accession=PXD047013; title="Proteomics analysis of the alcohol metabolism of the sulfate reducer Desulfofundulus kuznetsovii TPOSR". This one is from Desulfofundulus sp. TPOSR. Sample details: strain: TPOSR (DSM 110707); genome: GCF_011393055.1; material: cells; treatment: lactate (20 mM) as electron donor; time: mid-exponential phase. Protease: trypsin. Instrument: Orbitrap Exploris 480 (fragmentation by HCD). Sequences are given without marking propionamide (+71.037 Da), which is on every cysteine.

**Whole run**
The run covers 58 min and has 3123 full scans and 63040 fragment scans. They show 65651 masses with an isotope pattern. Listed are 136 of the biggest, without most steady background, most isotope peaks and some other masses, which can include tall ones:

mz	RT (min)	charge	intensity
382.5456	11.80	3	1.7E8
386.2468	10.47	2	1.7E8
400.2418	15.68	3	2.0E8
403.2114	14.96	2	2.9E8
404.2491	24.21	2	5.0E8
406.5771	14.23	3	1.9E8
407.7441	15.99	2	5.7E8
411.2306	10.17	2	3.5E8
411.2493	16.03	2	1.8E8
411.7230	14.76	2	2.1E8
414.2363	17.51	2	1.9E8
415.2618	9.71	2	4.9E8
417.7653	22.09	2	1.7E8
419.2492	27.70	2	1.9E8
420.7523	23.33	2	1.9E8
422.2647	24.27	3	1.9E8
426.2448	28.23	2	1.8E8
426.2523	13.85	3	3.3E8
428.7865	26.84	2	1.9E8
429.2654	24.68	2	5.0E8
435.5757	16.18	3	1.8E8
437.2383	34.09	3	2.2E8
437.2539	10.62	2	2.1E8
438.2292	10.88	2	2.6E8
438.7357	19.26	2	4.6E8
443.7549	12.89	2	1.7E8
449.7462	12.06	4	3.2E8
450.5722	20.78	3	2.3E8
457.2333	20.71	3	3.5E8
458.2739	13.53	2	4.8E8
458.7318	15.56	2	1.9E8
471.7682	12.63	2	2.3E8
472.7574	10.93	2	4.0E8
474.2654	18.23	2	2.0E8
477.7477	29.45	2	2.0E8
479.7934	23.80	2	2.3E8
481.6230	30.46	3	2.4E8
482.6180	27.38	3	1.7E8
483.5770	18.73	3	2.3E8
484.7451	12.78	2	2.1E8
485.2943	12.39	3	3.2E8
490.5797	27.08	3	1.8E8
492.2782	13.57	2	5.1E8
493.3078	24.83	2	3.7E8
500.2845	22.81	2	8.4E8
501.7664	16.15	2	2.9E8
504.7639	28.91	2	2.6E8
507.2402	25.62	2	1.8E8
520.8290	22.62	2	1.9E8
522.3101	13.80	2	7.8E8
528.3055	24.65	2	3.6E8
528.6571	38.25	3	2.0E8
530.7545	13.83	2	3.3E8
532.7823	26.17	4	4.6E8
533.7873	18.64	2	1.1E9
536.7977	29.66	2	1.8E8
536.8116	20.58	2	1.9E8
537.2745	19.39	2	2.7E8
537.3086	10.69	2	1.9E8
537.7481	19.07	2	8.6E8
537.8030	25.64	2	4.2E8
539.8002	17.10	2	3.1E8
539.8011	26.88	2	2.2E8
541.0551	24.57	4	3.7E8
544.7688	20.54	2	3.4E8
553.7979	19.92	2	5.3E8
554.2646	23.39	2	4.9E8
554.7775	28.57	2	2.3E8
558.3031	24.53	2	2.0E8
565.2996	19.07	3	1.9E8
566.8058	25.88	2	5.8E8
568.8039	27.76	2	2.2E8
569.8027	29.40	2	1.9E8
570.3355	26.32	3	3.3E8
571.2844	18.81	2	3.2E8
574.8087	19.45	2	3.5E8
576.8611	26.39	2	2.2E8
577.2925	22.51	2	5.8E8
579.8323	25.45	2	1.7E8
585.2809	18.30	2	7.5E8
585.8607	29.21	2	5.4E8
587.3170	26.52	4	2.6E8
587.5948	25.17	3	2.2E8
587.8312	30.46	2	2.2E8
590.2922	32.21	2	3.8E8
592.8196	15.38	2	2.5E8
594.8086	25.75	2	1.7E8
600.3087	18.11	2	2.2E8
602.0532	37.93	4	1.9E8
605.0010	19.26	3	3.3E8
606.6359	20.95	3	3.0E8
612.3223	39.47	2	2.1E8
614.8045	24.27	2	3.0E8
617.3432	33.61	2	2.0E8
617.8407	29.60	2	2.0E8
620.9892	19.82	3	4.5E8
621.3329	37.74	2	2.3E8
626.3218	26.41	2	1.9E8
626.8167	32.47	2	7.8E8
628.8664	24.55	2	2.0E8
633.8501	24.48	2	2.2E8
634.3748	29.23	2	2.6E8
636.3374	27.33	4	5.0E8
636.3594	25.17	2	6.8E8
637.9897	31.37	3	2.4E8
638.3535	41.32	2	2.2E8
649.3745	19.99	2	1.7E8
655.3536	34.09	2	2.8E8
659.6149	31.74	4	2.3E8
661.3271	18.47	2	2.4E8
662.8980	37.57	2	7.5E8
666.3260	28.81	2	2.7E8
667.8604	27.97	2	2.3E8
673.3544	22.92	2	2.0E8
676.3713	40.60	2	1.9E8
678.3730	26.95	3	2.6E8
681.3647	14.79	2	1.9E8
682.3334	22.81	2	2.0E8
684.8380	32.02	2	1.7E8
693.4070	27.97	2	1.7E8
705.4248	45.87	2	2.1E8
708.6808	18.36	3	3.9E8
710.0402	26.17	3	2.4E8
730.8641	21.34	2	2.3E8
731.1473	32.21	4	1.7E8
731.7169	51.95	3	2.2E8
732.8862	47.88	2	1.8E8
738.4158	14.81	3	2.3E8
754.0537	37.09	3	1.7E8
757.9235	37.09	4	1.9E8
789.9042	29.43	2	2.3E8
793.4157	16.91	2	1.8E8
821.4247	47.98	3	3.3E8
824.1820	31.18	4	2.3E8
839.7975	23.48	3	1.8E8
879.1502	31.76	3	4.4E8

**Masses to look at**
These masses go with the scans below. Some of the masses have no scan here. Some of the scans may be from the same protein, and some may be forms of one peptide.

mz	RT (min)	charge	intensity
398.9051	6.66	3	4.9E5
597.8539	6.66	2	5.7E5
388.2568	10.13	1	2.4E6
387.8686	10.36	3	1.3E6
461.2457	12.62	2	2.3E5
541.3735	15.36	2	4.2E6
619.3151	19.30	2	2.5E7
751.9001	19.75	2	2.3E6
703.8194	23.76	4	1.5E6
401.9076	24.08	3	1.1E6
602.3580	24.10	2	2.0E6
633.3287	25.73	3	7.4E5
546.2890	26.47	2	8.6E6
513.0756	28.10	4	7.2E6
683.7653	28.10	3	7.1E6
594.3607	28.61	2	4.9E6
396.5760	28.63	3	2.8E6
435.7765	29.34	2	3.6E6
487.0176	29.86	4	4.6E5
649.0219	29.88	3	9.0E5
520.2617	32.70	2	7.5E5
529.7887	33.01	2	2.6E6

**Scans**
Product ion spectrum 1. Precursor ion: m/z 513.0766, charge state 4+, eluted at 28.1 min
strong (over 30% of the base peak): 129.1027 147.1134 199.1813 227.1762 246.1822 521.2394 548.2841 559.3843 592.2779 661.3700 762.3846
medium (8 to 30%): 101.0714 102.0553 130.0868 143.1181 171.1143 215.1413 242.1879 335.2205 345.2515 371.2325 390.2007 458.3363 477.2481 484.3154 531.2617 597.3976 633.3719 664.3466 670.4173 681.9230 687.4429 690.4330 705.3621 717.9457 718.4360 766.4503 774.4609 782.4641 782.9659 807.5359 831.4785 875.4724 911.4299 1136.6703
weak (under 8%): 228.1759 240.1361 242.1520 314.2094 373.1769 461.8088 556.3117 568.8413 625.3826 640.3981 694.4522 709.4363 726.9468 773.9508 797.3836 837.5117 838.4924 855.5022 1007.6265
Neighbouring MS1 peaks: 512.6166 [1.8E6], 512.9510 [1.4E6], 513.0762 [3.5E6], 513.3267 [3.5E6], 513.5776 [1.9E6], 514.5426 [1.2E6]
Best match: ILLKEPIKQLGEQTLVVK
Confidence: 0.99
Source protein: Large ribosomal subunit protein bL9 (rplI, A0A1M6D412, Desulfofundulus thermosubterraneus)
Fragment assignments:
- 147.1134: y1
- 246.1822: y2
- 345.2515: y3
- 458.3363: y4
- 559.3843: y5
- 687.4429: y6
- 726.9468: y13++
- 227.1762: b2
- 597.3976: b5
- 694.4522: b6
- 807.5359: b7
- 681.9230: b12++
- 129.1027: y1-H2O
- 130.0868: y1-NH3
- 670.4173: y6-NH3
- 335.2205: y6-H2O++
- 717.9457: y13-H2O++
- 718.4360: y13-NH3++
- 782.4641: y14-H2O++
- 199.1813: a2
- 314.2094: TLV internal
- 371.2325: LKE internal
- 484.3154: LLKE internal
- 101.0714: imm Q
- 102.0553: imm E
- 782.9659: y14-H2O++ iso1
Likely co-fragmented peptide: KYNAAIIGLAMNEK (3+), giving y3 390.2007, b4 477.2481, y4 521.2394, b5 548.2841, y5 592.2779, b6 661.3700, y6 705.3621, y7 762.3846, b8 831.4785, y8 875.4724

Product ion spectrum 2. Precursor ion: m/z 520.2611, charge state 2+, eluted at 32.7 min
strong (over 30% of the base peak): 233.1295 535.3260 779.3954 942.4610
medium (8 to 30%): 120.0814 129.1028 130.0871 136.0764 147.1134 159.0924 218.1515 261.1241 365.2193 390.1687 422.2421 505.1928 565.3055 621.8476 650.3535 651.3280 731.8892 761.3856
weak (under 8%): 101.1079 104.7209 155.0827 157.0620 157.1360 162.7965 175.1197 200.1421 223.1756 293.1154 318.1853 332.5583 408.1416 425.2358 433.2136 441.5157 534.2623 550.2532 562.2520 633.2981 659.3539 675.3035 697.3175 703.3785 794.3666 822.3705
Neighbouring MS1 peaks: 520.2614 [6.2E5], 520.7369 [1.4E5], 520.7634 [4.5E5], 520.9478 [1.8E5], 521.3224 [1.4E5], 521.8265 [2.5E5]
Best match: PYEDLGFAK
Confidence: 0.99
Source protein: PurE domain-containing protein (SAMN02745219_01154, A0A1M6E987, Desulfofundulus thermosubterraneus)
Fragment assignments:
- 147.1134: y1
- 218.1515: y2
- 365.2193: y3
- 422.2421: y4
- 535.3260: y5
- 650.3535: y6
- 779.3954: y7
- 942.4610: y8
- 261.1241: b2
- 390.1687: b3
- 505.1928: b4
- 675.3035: b6
- 822.3705: b7
- 129.1028: y1-H2O
- 130.0871: y1-NH3
- 200.1421: y2-H2O
- 761.3856: y7-H2O
- 233.1295: a2
- 293.1154: YE internal
- 318.1853: LGF internal
- 408.1416: YED internal
- 433.2136: DLGF internal
- 101.1079: imm K
- 120.0814: imm F
- 136.0764: imm Y

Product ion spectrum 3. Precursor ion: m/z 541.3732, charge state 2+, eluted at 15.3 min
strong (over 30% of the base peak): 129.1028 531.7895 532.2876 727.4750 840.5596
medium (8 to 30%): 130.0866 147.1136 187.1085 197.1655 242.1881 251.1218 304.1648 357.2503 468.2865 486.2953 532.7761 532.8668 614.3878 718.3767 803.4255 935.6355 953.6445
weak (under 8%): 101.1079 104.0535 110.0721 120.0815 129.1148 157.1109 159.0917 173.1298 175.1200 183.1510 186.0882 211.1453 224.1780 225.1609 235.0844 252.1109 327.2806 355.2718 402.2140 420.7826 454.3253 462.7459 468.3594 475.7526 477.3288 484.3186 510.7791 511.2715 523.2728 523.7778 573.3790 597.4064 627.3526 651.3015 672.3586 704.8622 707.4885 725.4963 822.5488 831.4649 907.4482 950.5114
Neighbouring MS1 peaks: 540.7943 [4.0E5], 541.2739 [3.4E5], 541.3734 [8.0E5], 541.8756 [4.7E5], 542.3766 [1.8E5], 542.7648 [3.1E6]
Best match: KILLKEPIK
Confidence: 0.95
Source protein: Large ribosomal subunit protein bL9 (rplI, A0A1M6D412, Desulfofundulus thermosubterraneus)
Fragment assignments:
- 147.1136: y1
- 357.2503: y3
- 486.2953: y4
- 614.3878: y5
- 727.4750: y6
- 840.5596: y7
- 420.7826: y7++
- 953.6445: y8
- 477.3288: y8++
- 242.1881: b2
- 355.2718: b3
- 468.3594: b4
- 725.4963: b6
- 822.5488: b7
- 935.6355: b8
- 129.1028: y1-H2O
- 130.0866: y1-NH3
- 468.2865: y4-H2O
- 224.1780: b2-H2O
- 225.1609: b2-NH3
- 707.4885: b6-H2O
- 101.1079: a1
- 327.2806: a3
- 183.1510: PI-CO internal
- 211.1453: PI internal
- 484.3186: LLKE internal

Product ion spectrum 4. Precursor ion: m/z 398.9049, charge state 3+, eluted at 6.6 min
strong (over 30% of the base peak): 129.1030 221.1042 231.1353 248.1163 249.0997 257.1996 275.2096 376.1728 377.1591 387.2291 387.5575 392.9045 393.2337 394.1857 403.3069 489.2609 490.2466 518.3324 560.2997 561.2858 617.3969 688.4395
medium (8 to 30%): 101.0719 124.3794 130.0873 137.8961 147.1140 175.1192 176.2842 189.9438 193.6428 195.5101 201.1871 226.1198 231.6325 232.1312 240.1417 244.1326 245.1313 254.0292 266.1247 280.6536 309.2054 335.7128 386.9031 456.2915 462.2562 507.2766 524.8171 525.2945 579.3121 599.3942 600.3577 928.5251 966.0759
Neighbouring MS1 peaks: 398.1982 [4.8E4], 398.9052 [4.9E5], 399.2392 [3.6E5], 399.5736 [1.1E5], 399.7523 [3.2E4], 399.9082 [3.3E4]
Best match: QHQIAVDKKK
Confidence: 0.99
Source protein: Large ribosomal subunit protein bL9 (rplI, A0A1M6D412, Desulfofundulus thermosubterraneus)
Fragment assignments:
- 147.1140: y1
- 275.2096: y2
- 403.3069: y3
- 518.3324: y4
- 617.3969: y5
- 309.2054: y5++
- 688.4395: y6
- 266.1247: b2
- 394.1857: b3
- 507.2766: b4
- 129.1030: y1-H2O
- 130.0873: y1-NH3
- 257.1996: y2-H2O
- 193.6428: y3-NH3++
- 599.3942: y5-H2O
- 456.2915: y8-H2O++
- 524.8171: y9-H2O++
- 248.1163: b2-H2O
- 249.0997: b2-NH3
- 376.1728: b3-H2O
- 377.1591: b3-NH3
- 489.2609: b4-H2O
- 490.2466: b4-NH3
- 245.1313: b4-H2O++
- 560.2997: b5-H2O
- 561.2858: b5-NH3
- 280.6536: b5-H2O++
- 101.0719: a1
- 392.9045: precursor-H2O+++
- 393.2337: precursor-NH3+++
- 244.1326: DK internal

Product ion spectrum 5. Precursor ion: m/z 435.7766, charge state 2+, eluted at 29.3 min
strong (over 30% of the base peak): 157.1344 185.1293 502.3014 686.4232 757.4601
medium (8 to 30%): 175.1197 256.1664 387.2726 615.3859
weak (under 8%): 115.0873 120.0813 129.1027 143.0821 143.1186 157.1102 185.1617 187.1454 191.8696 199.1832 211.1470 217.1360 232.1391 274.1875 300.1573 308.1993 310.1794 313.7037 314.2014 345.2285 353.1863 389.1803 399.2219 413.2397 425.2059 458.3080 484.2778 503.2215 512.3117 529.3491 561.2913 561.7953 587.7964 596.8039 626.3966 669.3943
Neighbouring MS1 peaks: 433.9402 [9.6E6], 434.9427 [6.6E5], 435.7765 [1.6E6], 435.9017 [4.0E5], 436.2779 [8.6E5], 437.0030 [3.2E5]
Best match: LAALDLVR
Confidence: 0.99
Source protein: S-layer homology domain-containing protein (SAMN02745219_01513, A0A1M6FQG8, Desulfofundulus thermosubterraneus)
Fragment assignments:
- 175.1197: y1
- 274.1875: y2
- 387.2726: y3
- 502.3014: y4
- 615.3859: y5
- 308.1993: y5++
- 686.4232: y6
- 757.4601: y7
- 185.1293: b2
- 256.1664: b3
- 484.2778: b5
- 157.1102: y1-H2O
- 669.3943: y6-NH3
- 157.1344: a2
- 115.0873: AA-CO internal
- 143.0821: AA internal
- 300.1573: ALD internal
- 413.2397: ALDL internal

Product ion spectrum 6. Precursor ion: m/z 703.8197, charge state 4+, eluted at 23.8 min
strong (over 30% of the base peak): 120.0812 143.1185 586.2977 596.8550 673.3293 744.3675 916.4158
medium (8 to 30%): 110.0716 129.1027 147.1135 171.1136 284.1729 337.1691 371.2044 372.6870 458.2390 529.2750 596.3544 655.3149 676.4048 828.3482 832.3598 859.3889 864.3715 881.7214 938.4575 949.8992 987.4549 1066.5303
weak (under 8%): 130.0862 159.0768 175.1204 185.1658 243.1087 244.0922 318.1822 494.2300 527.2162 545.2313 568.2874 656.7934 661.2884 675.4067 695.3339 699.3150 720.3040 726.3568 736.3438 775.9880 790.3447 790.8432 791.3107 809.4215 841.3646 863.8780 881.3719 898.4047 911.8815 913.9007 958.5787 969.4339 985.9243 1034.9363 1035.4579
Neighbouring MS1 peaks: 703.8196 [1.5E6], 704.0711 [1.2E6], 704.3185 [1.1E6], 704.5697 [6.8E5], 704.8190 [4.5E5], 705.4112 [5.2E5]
Best match: SFYLAVPEEGDTSGSAPSTGDFPD[Dehydrated]IDR
Confidence: 0.20
Runners-up: SFYLAVPEEGDTSGSAPSTGDFPDID[Dehydrated]R, probability 0.20
Same sequence; the site is what is uncertain.
Source protein: S-layer homology domain-containing protein (SAMN02745219_01513, A0A1M6FQG8, Desulfofundulus thermosubterraneus), if the peptide is right
Fragment assignments for the first candidate:
- 175.1204: y1
- 744.3675: y6
- 372.6870: y6++
- 859.3889: y7
- 916.4158: y8
- 726.3568: y6-H2O
- 898.4047: y8-H2O
- 699.3150: precursor-H2O++++
- 120.0812: imm F

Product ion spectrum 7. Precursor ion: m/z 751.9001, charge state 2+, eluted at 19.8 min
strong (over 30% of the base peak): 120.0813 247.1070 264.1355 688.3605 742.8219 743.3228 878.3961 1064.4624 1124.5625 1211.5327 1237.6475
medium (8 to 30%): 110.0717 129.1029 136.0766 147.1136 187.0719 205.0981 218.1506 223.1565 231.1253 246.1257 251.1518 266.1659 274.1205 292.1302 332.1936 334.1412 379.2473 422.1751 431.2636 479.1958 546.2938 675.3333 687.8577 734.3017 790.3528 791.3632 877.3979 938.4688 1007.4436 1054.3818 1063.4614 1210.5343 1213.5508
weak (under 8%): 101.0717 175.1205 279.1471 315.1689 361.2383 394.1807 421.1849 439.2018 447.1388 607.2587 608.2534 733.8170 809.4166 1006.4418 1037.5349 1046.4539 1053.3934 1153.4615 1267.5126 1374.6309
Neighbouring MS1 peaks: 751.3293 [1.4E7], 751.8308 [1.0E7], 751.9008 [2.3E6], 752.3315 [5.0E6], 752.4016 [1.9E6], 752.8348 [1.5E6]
Best match: KHISVETEFGTVR
Confidence: 0.90
Source protein: Pyridinium-3,5-bisthiocarboxylic acid mononucleotide nickel insertion protein (larC, A0A6N7IRT5, Desulfofundulus thermobenzoicus)
Fragment assignments:
- 175.1205: y1
- 809.4166: y7
- 938.4688: y8
- 1037.5349: y9
- 1124.5625: y10
- 1237.6475: y11
- 687.8577: y12++
- 266.1659: b2
- 379.2473: b3
- 361.2383: b3-H2O
- 334.1412: EFG internal
- 110.0717: imm H
- 120.0813: imm F
- 688.3605: y12++ iso1
Likely co-fragmented peptide: QYFGESDEDVNAK (2+), giving y1 147.1136, y2 218.1506, b2 292.1302, y3 332.1936, y4 431.2636, b3 439.2018, y5 546.2938, y6 675.3333, y8 877.3979, y9 1006.4418, y10 1063.4614, y11 1210.5343

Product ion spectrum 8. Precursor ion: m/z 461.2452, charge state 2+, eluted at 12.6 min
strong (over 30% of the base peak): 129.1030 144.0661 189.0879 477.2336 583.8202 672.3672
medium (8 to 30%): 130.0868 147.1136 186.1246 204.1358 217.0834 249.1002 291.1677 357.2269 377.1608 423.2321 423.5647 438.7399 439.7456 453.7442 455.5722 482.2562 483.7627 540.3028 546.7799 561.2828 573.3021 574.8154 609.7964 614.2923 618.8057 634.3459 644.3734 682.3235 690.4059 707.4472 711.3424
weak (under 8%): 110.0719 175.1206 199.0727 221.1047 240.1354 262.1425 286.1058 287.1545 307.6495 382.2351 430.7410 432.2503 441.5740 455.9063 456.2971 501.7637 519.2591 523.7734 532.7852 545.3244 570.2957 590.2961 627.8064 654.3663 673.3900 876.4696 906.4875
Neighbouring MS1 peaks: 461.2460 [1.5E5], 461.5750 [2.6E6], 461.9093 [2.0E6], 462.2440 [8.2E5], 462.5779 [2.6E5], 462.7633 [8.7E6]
Best match: [Gln->pyro-Glu]-QHQIAVDK
Confidence: 0.90
Source protein: Large ribosomal subunit protein bL9 (rplI, A0A1M6D412, Desulfofundulus thermosubterraneus)
Fragment assignments:
- 147.1136: y1
- 262.1425: y2
- 432.2503: y4
- 545.3244: y5
- 673.3900: y6
- 249.1002: b2
- 377.1608: b3
- 561.2828: b5
- 129.1030: y1-H2O
- 130.0868: y1-NH3
- 221.1047: a2
- 110.0719: imm H
Likely co-fragmented peptide: DTSLRVPHGESGK (3+), giving y2 204.1358, b2 217.0834, y3 291.1677, y5 477.2336, b5 573.3021, y6 614.2923, b8 906.4875

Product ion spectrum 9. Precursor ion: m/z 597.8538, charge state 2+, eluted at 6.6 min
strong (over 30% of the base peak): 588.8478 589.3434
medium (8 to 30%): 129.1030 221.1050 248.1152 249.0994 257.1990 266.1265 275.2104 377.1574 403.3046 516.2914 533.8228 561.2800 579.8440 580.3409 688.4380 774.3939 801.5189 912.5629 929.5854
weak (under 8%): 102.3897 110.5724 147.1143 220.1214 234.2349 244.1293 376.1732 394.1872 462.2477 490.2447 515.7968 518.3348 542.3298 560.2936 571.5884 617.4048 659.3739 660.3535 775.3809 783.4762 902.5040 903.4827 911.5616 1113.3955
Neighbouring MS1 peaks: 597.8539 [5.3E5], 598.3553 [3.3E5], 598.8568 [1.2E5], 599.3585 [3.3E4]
Same neutral mass as scan 4, in a different charge state and at about the same time. Recurring here: scan 4's b2, b3, y1, y2, y3, y4, y5 and y6.
Best match: QHQIAVDKKK
Confidence: 0.99
Source protein: Large ribosomal subunit protein bL9 (rplI, A0A1M6D412, Desulfofundulus thermosubterraneus)
Fragment assignments:
- 147.1143: y1
- 275.2104: y2
- 403.3046: y3
- 518.3348: y4
- 617.4048: y5
- 688.4380: y6
- 801.5189: y7
- 929.5854: y8
- 533.8228: y9++
- 266.1265: b2
- 394.1872: b3
- 129.1030: y1-H2O
- 257.1990: y2-H2O
- 912.5629: y8-NH3
- 248.1152: b2-H2O
- 249.0994: b2-NH3
- 376.1732: b3-H2O
- 377.1574: b3-NH3
- 490.2447: b4-NH3
- 560.2936: b5-H2O
- 561.2800: b5-NH3
- 659.3739: b6-H2O
- 660.3535: b6-NH3
- 774.3939: b7-H2O
- 775.3809: b7-NH3
- 903.4827: b8-NH3
- 515.7968: b9-H2O++
- 516.2914: b9-NH3++
- 588.8478: precursor-H2O++
- 589.3434: precursor-NH3++
- 244.1293: DK internal

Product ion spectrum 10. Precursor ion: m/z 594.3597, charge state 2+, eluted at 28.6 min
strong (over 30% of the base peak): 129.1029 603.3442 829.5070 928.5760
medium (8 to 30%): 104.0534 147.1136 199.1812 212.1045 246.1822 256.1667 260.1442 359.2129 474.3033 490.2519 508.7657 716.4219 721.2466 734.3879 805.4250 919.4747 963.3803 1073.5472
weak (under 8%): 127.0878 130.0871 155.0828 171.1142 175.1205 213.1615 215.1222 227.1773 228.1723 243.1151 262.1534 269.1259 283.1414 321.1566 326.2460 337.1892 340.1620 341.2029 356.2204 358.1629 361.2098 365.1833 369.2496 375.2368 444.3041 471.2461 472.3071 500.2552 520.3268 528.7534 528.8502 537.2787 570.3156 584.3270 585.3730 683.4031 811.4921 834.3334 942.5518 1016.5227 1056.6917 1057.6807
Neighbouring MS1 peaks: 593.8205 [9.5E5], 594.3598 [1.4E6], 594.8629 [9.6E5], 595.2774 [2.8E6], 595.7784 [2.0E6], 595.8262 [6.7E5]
Best match: MKVILLEDVK
Confidence: 0.99
Source protein: Large ribosomal subunit protein bL9 (rplI, A0A1M6D412, Desulfofundulus thermosubterraneus)
Fragment assignments:
- 147.1136: y1
- 246.1822: y2
- 361.2098: y3
- 490.2519: y4
- 716.4219: y6
- 829.5070: y7
- 928.5760: y8
- 260.1442: b2
- 359.2129: b3
- 129.1029: y1-H2O
- 130.0871: y1-NH3
- 228.1723: y2-H2O
- 811.4921: y7-H2O
- 520.3268: y9-NH3++
- 243.1151: b2-NH3
- 341.2029: b3-H2O
- 199.1812: IL-CO internal
- 213.1615: VI internal
- 227.1773: IL internal
- 326.2460: VIL internal
- 356.2204: LLE internal
- 358.1629: LED internal
- 471.2461: LLED internal
- 104.0534: imm M

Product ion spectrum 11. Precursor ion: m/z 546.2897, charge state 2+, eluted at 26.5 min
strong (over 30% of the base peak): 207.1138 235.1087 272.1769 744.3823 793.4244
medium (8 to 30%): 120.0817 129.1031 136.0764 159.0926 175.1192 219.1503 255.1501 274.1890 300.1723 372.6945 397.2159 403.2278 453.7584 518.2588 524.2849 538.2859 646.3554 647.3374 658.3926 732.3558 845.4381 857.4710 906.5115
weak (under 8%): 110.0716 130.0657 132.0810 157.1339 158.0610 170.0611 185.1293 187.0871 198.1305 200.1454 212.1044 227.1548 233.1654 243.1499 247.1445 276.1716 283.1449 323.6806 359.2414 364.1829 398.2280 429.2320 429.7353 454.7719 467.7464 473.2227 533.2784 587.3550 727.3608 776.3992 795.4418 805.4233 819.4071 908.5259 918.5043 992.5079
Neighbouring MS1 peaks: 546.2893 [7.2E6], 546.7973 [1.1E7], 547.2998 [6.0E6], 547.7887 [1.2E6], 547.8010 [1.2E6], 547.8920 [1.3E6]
Best match: VFIGEEIER
Confidence: 0.90
Source protein: Pyridinium-3,5-bisthiocarboxylic acid mononucleotide nickel insertion protein (larC, A0A6N7IRT5, Desulfofundulus thermobenzoicus)
Fragment assignments:
- 175.1192: y1
- 732.3558: y6
- 845.4381: y7
- 992.5079: y8
- 247.1445: b2
- 219.1503: a2
- 120.0817: imm F

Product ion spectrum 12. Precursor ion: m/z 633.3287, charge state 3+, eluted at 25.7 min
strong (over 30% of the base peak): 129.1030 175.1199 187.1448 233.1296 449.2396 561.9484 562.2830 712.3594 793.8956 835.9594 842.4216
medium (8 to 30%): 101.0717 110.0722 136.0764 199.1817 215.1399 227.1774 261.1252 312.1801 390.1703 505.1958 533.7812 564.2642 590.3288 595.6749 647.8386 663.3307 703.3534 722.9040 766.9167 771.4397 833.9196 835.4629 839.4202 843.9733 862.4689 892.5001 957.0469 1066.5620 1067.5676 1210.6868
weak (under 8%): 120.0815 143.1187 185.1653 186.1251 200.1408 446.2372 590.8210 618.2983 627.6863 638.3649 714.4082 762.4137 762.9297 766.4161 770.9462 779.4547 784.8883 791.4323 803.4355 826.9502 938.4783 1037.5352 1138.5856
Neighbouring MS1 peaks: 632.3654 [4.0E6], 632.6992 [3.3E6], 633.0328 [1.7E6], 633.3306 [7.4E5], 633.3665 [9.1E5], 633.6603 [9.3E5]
Best match: TLPYEDLGFAKVDHHR
Confidence: 0.99
Source protein: PurE domain-containing protein (SAMN02745219_01154, A0A1M6E987, Desulfofundulus thermosubterraneus)
Fragment assignments:
- 175.1199: y1
- 312.1801: y2
- 449.2396: y3
- 564.2642: y4
- 663.3307: y5
- 791.4323: y6
- 862.4689: y7
- 1066.5620: y9
- 533.7812: y9++
- 590.3288: y10++
- 647.8386: y11++
- 712.3594: y12++
- 842.4216: y14++
- 561.9484: y14+++
- 215.1399: b2
- 793.8956: b14++
- 703.3534: y12-H2O++
- 784.8883: b14-H2O++
- 187.1448: a2
- 200.1408: AK internal
- 233.1296: PY-CO internal
- 261.1252: PY internal
- 390.1703: PYE internal
- 505.1958: PYED internal
- 110.0722: imm H
- 120.0815: imm F
- 136.0764: imm Y
- 562.2830: y14+++ iso1
- 1067.5676: y9 iso1

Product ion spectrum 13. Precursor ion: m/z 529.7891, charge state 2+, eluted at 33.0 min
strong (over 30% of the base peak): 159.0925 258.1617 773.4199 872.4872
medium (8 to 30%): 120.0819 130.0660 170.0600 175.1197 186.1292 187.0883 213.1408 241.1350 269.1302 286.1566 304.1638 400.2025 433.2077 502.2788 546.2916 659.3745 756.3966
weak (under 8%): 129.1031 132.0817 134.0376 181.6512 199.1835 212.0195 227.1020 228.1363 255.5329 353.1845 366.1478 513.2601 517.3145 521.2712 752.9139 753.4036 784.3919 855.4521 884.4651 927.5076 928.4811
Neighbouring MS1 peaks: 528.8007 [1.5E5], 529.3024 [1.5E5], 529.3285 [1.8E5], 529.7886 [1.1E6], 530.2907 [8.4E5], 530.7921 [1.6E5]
Best match: WVNLLEER
Confidence: 0.99
Source protein: S-layer homology domain-containing protein (SAMN02745219_01513, A0A1M6FQG8, Desulfofundulus thermosubterraneus)
Fragment assignments:
- 175.1197: y1
- 304.1638: y2
- 433.2077: y3
- 546.2916: y4
- 659.3745: y5
- 773.4199: y6
- 872.4872: y7
- 286.1566: b2
- 400.2025: b3
- 884.4651: b7
- 756.3966: y6-NH3
- 855.4521: y7-NH3
- 258.1617: a2
- 521.2712: precursor-NH3++
- 228.1363: NL internal
- 159.0925: imm W

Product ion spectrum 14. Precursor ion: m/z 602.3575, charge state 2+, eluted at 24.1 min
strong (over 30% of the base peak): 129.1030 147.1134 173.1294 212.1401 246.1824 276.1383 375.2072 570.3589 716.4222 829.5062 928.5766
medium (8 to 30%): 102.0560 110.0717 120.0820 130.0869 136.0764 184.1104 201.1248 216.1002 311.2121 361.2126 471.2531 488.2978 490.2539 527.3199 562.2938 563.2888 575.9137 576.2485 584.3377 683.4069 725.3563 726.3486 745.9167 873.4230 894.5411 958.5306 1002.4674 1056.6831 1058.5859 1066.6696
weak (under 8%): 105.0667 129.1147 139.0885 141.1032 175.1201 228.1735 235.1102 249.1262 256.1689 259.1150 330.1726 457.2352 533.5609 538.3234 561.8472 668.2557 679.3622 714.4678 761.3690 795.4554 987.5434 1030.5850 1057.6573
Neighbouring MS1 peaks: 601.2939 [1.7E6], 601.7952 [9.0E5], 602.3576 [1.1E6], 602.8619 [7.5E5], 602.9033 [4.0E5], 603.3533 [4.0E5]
Relative to scan 10, the neutral mass is about 16.00 Da heavier. The peaks in common include scan 10's y1, y2, y3, y4, y6, y7 and y8. Moved by the same mass: that scan's b2 to 276.1383, b3 to 375.2072.
Best match: M[Oxidation]KVILLEDVK
Confidence: 0.99
Source protein: Large ribosomal subunit protein bL9 (rplI, A0A1M6D412, Desulfofundulus thermosubterraneus)
Fragment assignments:
- 147.1134: y1
- 246.1824: y2
- 361.2126: y3
- 490.2539: y4
- 716.4222: y6
- 829.5062: y7
- 928.5766: y8
- 1056.6831: y9
- 276.1383: b2
- 375.2072: b3
- 488.2978: b4
- 714.4678: b6
- 958.5306: b8
- 129.1030: y1-H2O
- 130.0869: y1-NH3
- 228.1735: y2-H2O
- 212.1401: b2-CH4SO
- 259.1150: b2-NH3
- 311.2121: b3-CH4SO
- 471.2531: b8-NH3++
- 570.3589: precursor-CH4SO++
- 457.2352: LEDV internal
- 102.0560: imm E

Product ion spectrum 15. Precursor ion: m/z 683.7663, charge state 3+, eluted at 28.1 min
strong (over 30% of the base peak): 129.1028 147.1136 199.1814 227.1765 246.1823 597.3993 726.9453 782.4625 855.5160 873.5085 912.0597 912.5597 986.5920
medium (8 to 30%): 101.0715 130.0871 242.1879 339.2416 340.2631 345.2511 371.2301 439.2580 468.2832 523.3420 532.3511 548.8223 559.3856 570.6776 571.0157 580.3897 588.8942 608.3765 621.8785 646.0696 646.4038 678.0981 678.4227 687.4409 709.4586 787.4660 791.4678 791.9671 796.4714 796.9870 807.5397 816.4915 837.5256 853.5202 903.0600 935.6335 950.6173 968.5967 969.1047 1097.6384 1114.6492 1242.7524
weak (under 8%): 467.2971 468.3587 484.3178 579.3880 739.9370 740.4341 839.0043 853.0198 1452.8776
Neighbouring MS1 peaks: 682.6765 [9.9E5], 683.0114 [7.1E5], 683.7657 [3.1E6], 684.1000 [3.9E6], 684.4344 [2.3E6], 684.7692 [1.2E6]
Same neutral mass as scan 1, at another charge and at about the same time. Shared peaks include that scan's b5, b7, y1, y2, y3, y5, y6 and y13++.
Best match: ILLKEPIKQLGEQTLVVK
Confidence: 0.99
Source protein: Large ribosomal subunit protein bL9 (rplI, A0A1M6D412, Desulfofundulus thermosubterraneus)
Fragment assignments:
- 147.1136: y1
- 246.1823: y2
- 345.2511: y3
- 559.3856: y5
- 687.4409: y6
- 816.4915: y7
- 873.5085: y8
- 986.5920: y9
- 1114.6492: y10
- 1242.7524: y11
- 621.8785: y11++
- 678.4227: y12++
- 1452.8776: y13
- 726.9453: y13++
- 791.4678: y14++
- 855.5160: y15++
- 570.6776: y15+++
- 912.0597: y16++
- 608.3765: y16+++
- 968.5967: y17++
- 646.0696: y17+++
- 227.1765: b2
- 340.2631: b3
- 468.3587: b4
- 597.3993: b5
- 807.5397: b7
- 935.6335: b8
- 532.3511: b9++
- 588.8942: b10++
- 796.4714: b14++
- 853.0198: b15++
- 129.1028: y1-H2O
- 130.0871: y1-NH3
- 1097.6384: y10-NH3
- 548.8223: y10-H2O++
- 782.4625: y14-H2O++
- 903.0600: y16-H2O++
- 579.3880: b5-H2O
- 523.3420: b9-H2O++
- 787.4660: b14-H2O++
- 199.1814: a2
- 678.0981: precursor-NH3+++
- 242.1879: LK internal
- 339.2416: PIK internal
- 371.2301: LKE internal
- 467.2971: PIKQ internal
- 468.2832: LKEP internal
- 484.3178: LLKE internal
- 101.0715: imm Q
- 571.0157: y15+++ iso1
- 646.4038: y17+++ iso1
- 791.9671: y14++ iso1
- 853.5202: b15++ iso1
- 912.5597: y16++ iso1
- 969.1047: y17++ iso1

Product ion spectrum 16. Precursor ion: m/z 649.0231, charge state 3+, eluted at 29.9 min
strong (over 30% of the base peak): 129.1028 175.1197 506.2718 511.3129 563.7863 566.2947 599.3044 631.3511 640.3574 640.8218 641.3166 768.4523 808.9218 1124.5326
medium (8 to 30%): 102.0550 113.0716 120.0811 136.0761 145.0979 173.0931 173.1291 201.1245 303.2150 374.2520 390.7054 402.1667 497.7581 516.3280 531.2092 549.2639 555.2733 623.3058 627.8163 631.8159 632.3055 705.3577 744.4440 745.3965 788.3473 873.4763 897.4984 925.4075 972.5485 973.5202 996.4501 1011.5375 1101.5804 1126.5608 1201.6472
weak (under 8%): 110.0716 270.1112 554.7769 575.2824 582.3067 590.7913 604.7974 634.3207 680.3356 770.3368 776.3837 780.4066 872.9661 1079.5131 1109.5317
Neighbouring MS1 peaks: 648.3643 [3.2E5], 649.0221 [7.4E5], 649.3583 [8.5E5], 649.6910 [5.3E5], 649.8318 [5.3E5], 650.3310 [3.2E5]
Best match: SLKPGDFVEVELDGGRVK
Confidence: 0.99
Source protein: S-layer homology domain-containing protein (SAMN02745219_01513, A0A1M6FQG8, Desulfofundulus thermosubterraneus)
Fragment assignments:
- 516.3280: y5
- 631.3511: y6
- 744.4440: y7
- 873.4763: y8
- 972.5485: y9
- 1101.5804: y10
- 808.9218: y15++
- 872.9661: y16++
- 201.1245: b2
- 745.3965: b7
- 129.1028: y1-H2O
- 173.1291: a2
- 102.0550: imm E
- 120.0811: imm F

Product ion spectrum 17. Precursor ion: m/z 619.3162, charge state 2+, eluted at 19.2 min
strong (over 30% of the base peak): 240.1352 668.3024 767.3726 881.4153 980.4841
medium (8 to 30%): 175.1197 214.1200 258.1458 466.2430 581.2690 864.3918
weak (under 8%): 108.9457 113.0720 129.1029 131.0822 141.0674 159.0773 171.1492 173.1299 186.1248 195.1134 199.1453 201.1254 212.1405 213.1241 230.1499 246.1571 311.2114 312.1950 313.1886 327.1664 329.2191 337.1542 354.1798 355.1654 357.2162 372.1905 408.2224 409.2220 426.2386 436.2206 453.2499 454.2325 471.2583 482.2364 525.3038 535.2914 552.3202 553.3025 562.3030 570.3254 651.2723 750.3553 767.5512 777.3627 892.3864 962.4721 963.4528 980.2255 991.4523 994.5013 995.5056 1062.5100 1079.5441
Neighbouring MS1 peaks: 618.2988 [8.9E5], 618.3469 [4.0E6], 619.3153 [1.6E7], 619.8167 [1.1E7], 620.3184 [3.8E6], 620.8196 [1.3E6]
Best match: GTVVNVSDGYAR
Confidence: 0.99
Source protein: Large ribosomal subunit protein bL9 (rplI, A0A1M6D412, Desulfofundulus thermosubterraneus)
Fragment assignments:
- 175.1197: y1
- 246.1571: y2
- 409.2220: y3
- 466.2430: y4
- 581.2690: y5
- 668.3024: y6
- 767.3726: y7
- 881.4153: y8
- 980.4841: y9
- 1079.5441: y10
- 159.0773: b2
- 258.1458: b3
- 357.2162: b4
- 471.2583: b5
- 570.3254: b6
- 651.2723: y6-NH3
- 864.3918: y8-NH3
- 962.4721: y9-H2O
- 963.4528: y9-NH3
- 482.2364: y9-NH3++
- 141.0674: b2-H2O
- 240.1352: b3-H2O
- 453.2499: b5-H2O
- 454.2325: b5-NH3
- 552.3202: b6-H2O
- 553.3025: b6-NH3
- 131.0822: a2
- 230.1499: a3
- 329.2191: a4
- 171.1492: VV-CO internal
- 173.1299: TV-CO internal
- 186.1248: VN-CO internal
- 199.1453: VV internal
- 201.1254: TV internal
- 214.1200: VN internal
- 313.1886: VVN internal

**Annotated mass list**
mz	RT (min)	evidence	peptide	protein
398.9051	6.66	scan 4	QHQIAVDKKK	rplI
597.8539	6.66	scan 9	QHQIAVDKKK	rplI
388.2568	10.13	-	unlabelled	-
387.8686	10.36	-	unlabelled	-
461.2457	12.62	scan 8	[Gln->pyro-Glu]-QHQIAVDK	rplI
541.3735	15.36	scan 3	KILLKEPIK	rplI
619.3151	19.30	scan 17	GTVVNVSDGYAR	rplI
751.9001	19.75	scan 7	KHISVETEFGTVR	larC
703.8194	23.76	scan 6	SFYLAVPEEGDTSGSAPSTGDFPD[Dehydrated]IDR (only a guess)	S-layer homology domain-containing protein (A0A1M6FQG8), if the peptide is right
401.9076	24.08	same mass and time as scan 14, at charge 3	M[Oxidation]KVILLEDVK	rplI
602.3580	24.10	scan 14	M[Oxidation]KVILLEDVK	rplI
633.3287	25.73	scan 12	TLPYEDLGFAKVDHHR	PurE domain-containing protein (A0A1M6E987)
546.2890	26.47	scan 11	VFIGEEIER	larC
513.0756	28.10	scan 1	ILLKEPIKQLGEQTLVVK	rplI
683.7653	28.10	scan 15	ILLKEPIKQLGEQTLVVK	rplI
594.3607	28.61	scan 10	MKVILLEDVK	rplI
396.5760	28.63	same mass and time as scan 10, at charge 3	MKVILLEDVK	rplI
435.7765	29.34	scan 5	LAALDLVR	S-layer homology domain-containing protein (A0A1M6FQG8)
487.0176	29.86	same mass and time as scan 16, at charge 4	SLKPGDFVEVELDGGRVK	S-layer homology domain-containing protein (A0A1M6FQG8)
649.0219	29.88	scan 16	SLKPGDFVEVELDGGRVK	S-layer homology domain-containing protein (A0A1M6FQG8)
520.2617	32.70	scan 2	PYEDLGFAK	PurE domain-containing protein (A0A1M6E987)
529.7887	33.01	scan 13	WVNLLEER	S-layer homology domain-containing protein (A0A1M6FQG8)

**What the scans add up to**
- Scans 1, 3, 4, 8, 9, 10, 14, 15 and 17: 6 peptides of Large ribosomal subunit protein bL9 (rplI, A0A1M6D412, Desulfofundulus thermosubterraneus). These scans cover residues 1-10, 16-27 and 105-132 of its 149 residues.
- Scans 2 and 12: 2 peptides of PurE domain-containing protein (SAMN02745219_01154, A0A1M6E987, Desulfofundulus thermosubterraneus). These scans cover residues 29-44 of its 253 residues.
- Scans 5, 13 and 16: 3 peptides of S-layer homology domain-containing protein (SAMN02745219_01513, A0A1M6FQG8, Desulfofundulus thermosubterraneus). These scans cover residues 53-60, 311-318 and 373-390 of its 554 residues. Scan 6 may belong here too.
- Scans 7 and 11: 2 peptides of Pyridinium-3,5-bisthiocarboxylic acid mononucleotide nickel insertion protein (larC, A0A6N7IRT5, Desulfofundulus thermobenzoicus). These scans cover residues 233-241 and 333-345 of its 400 residues.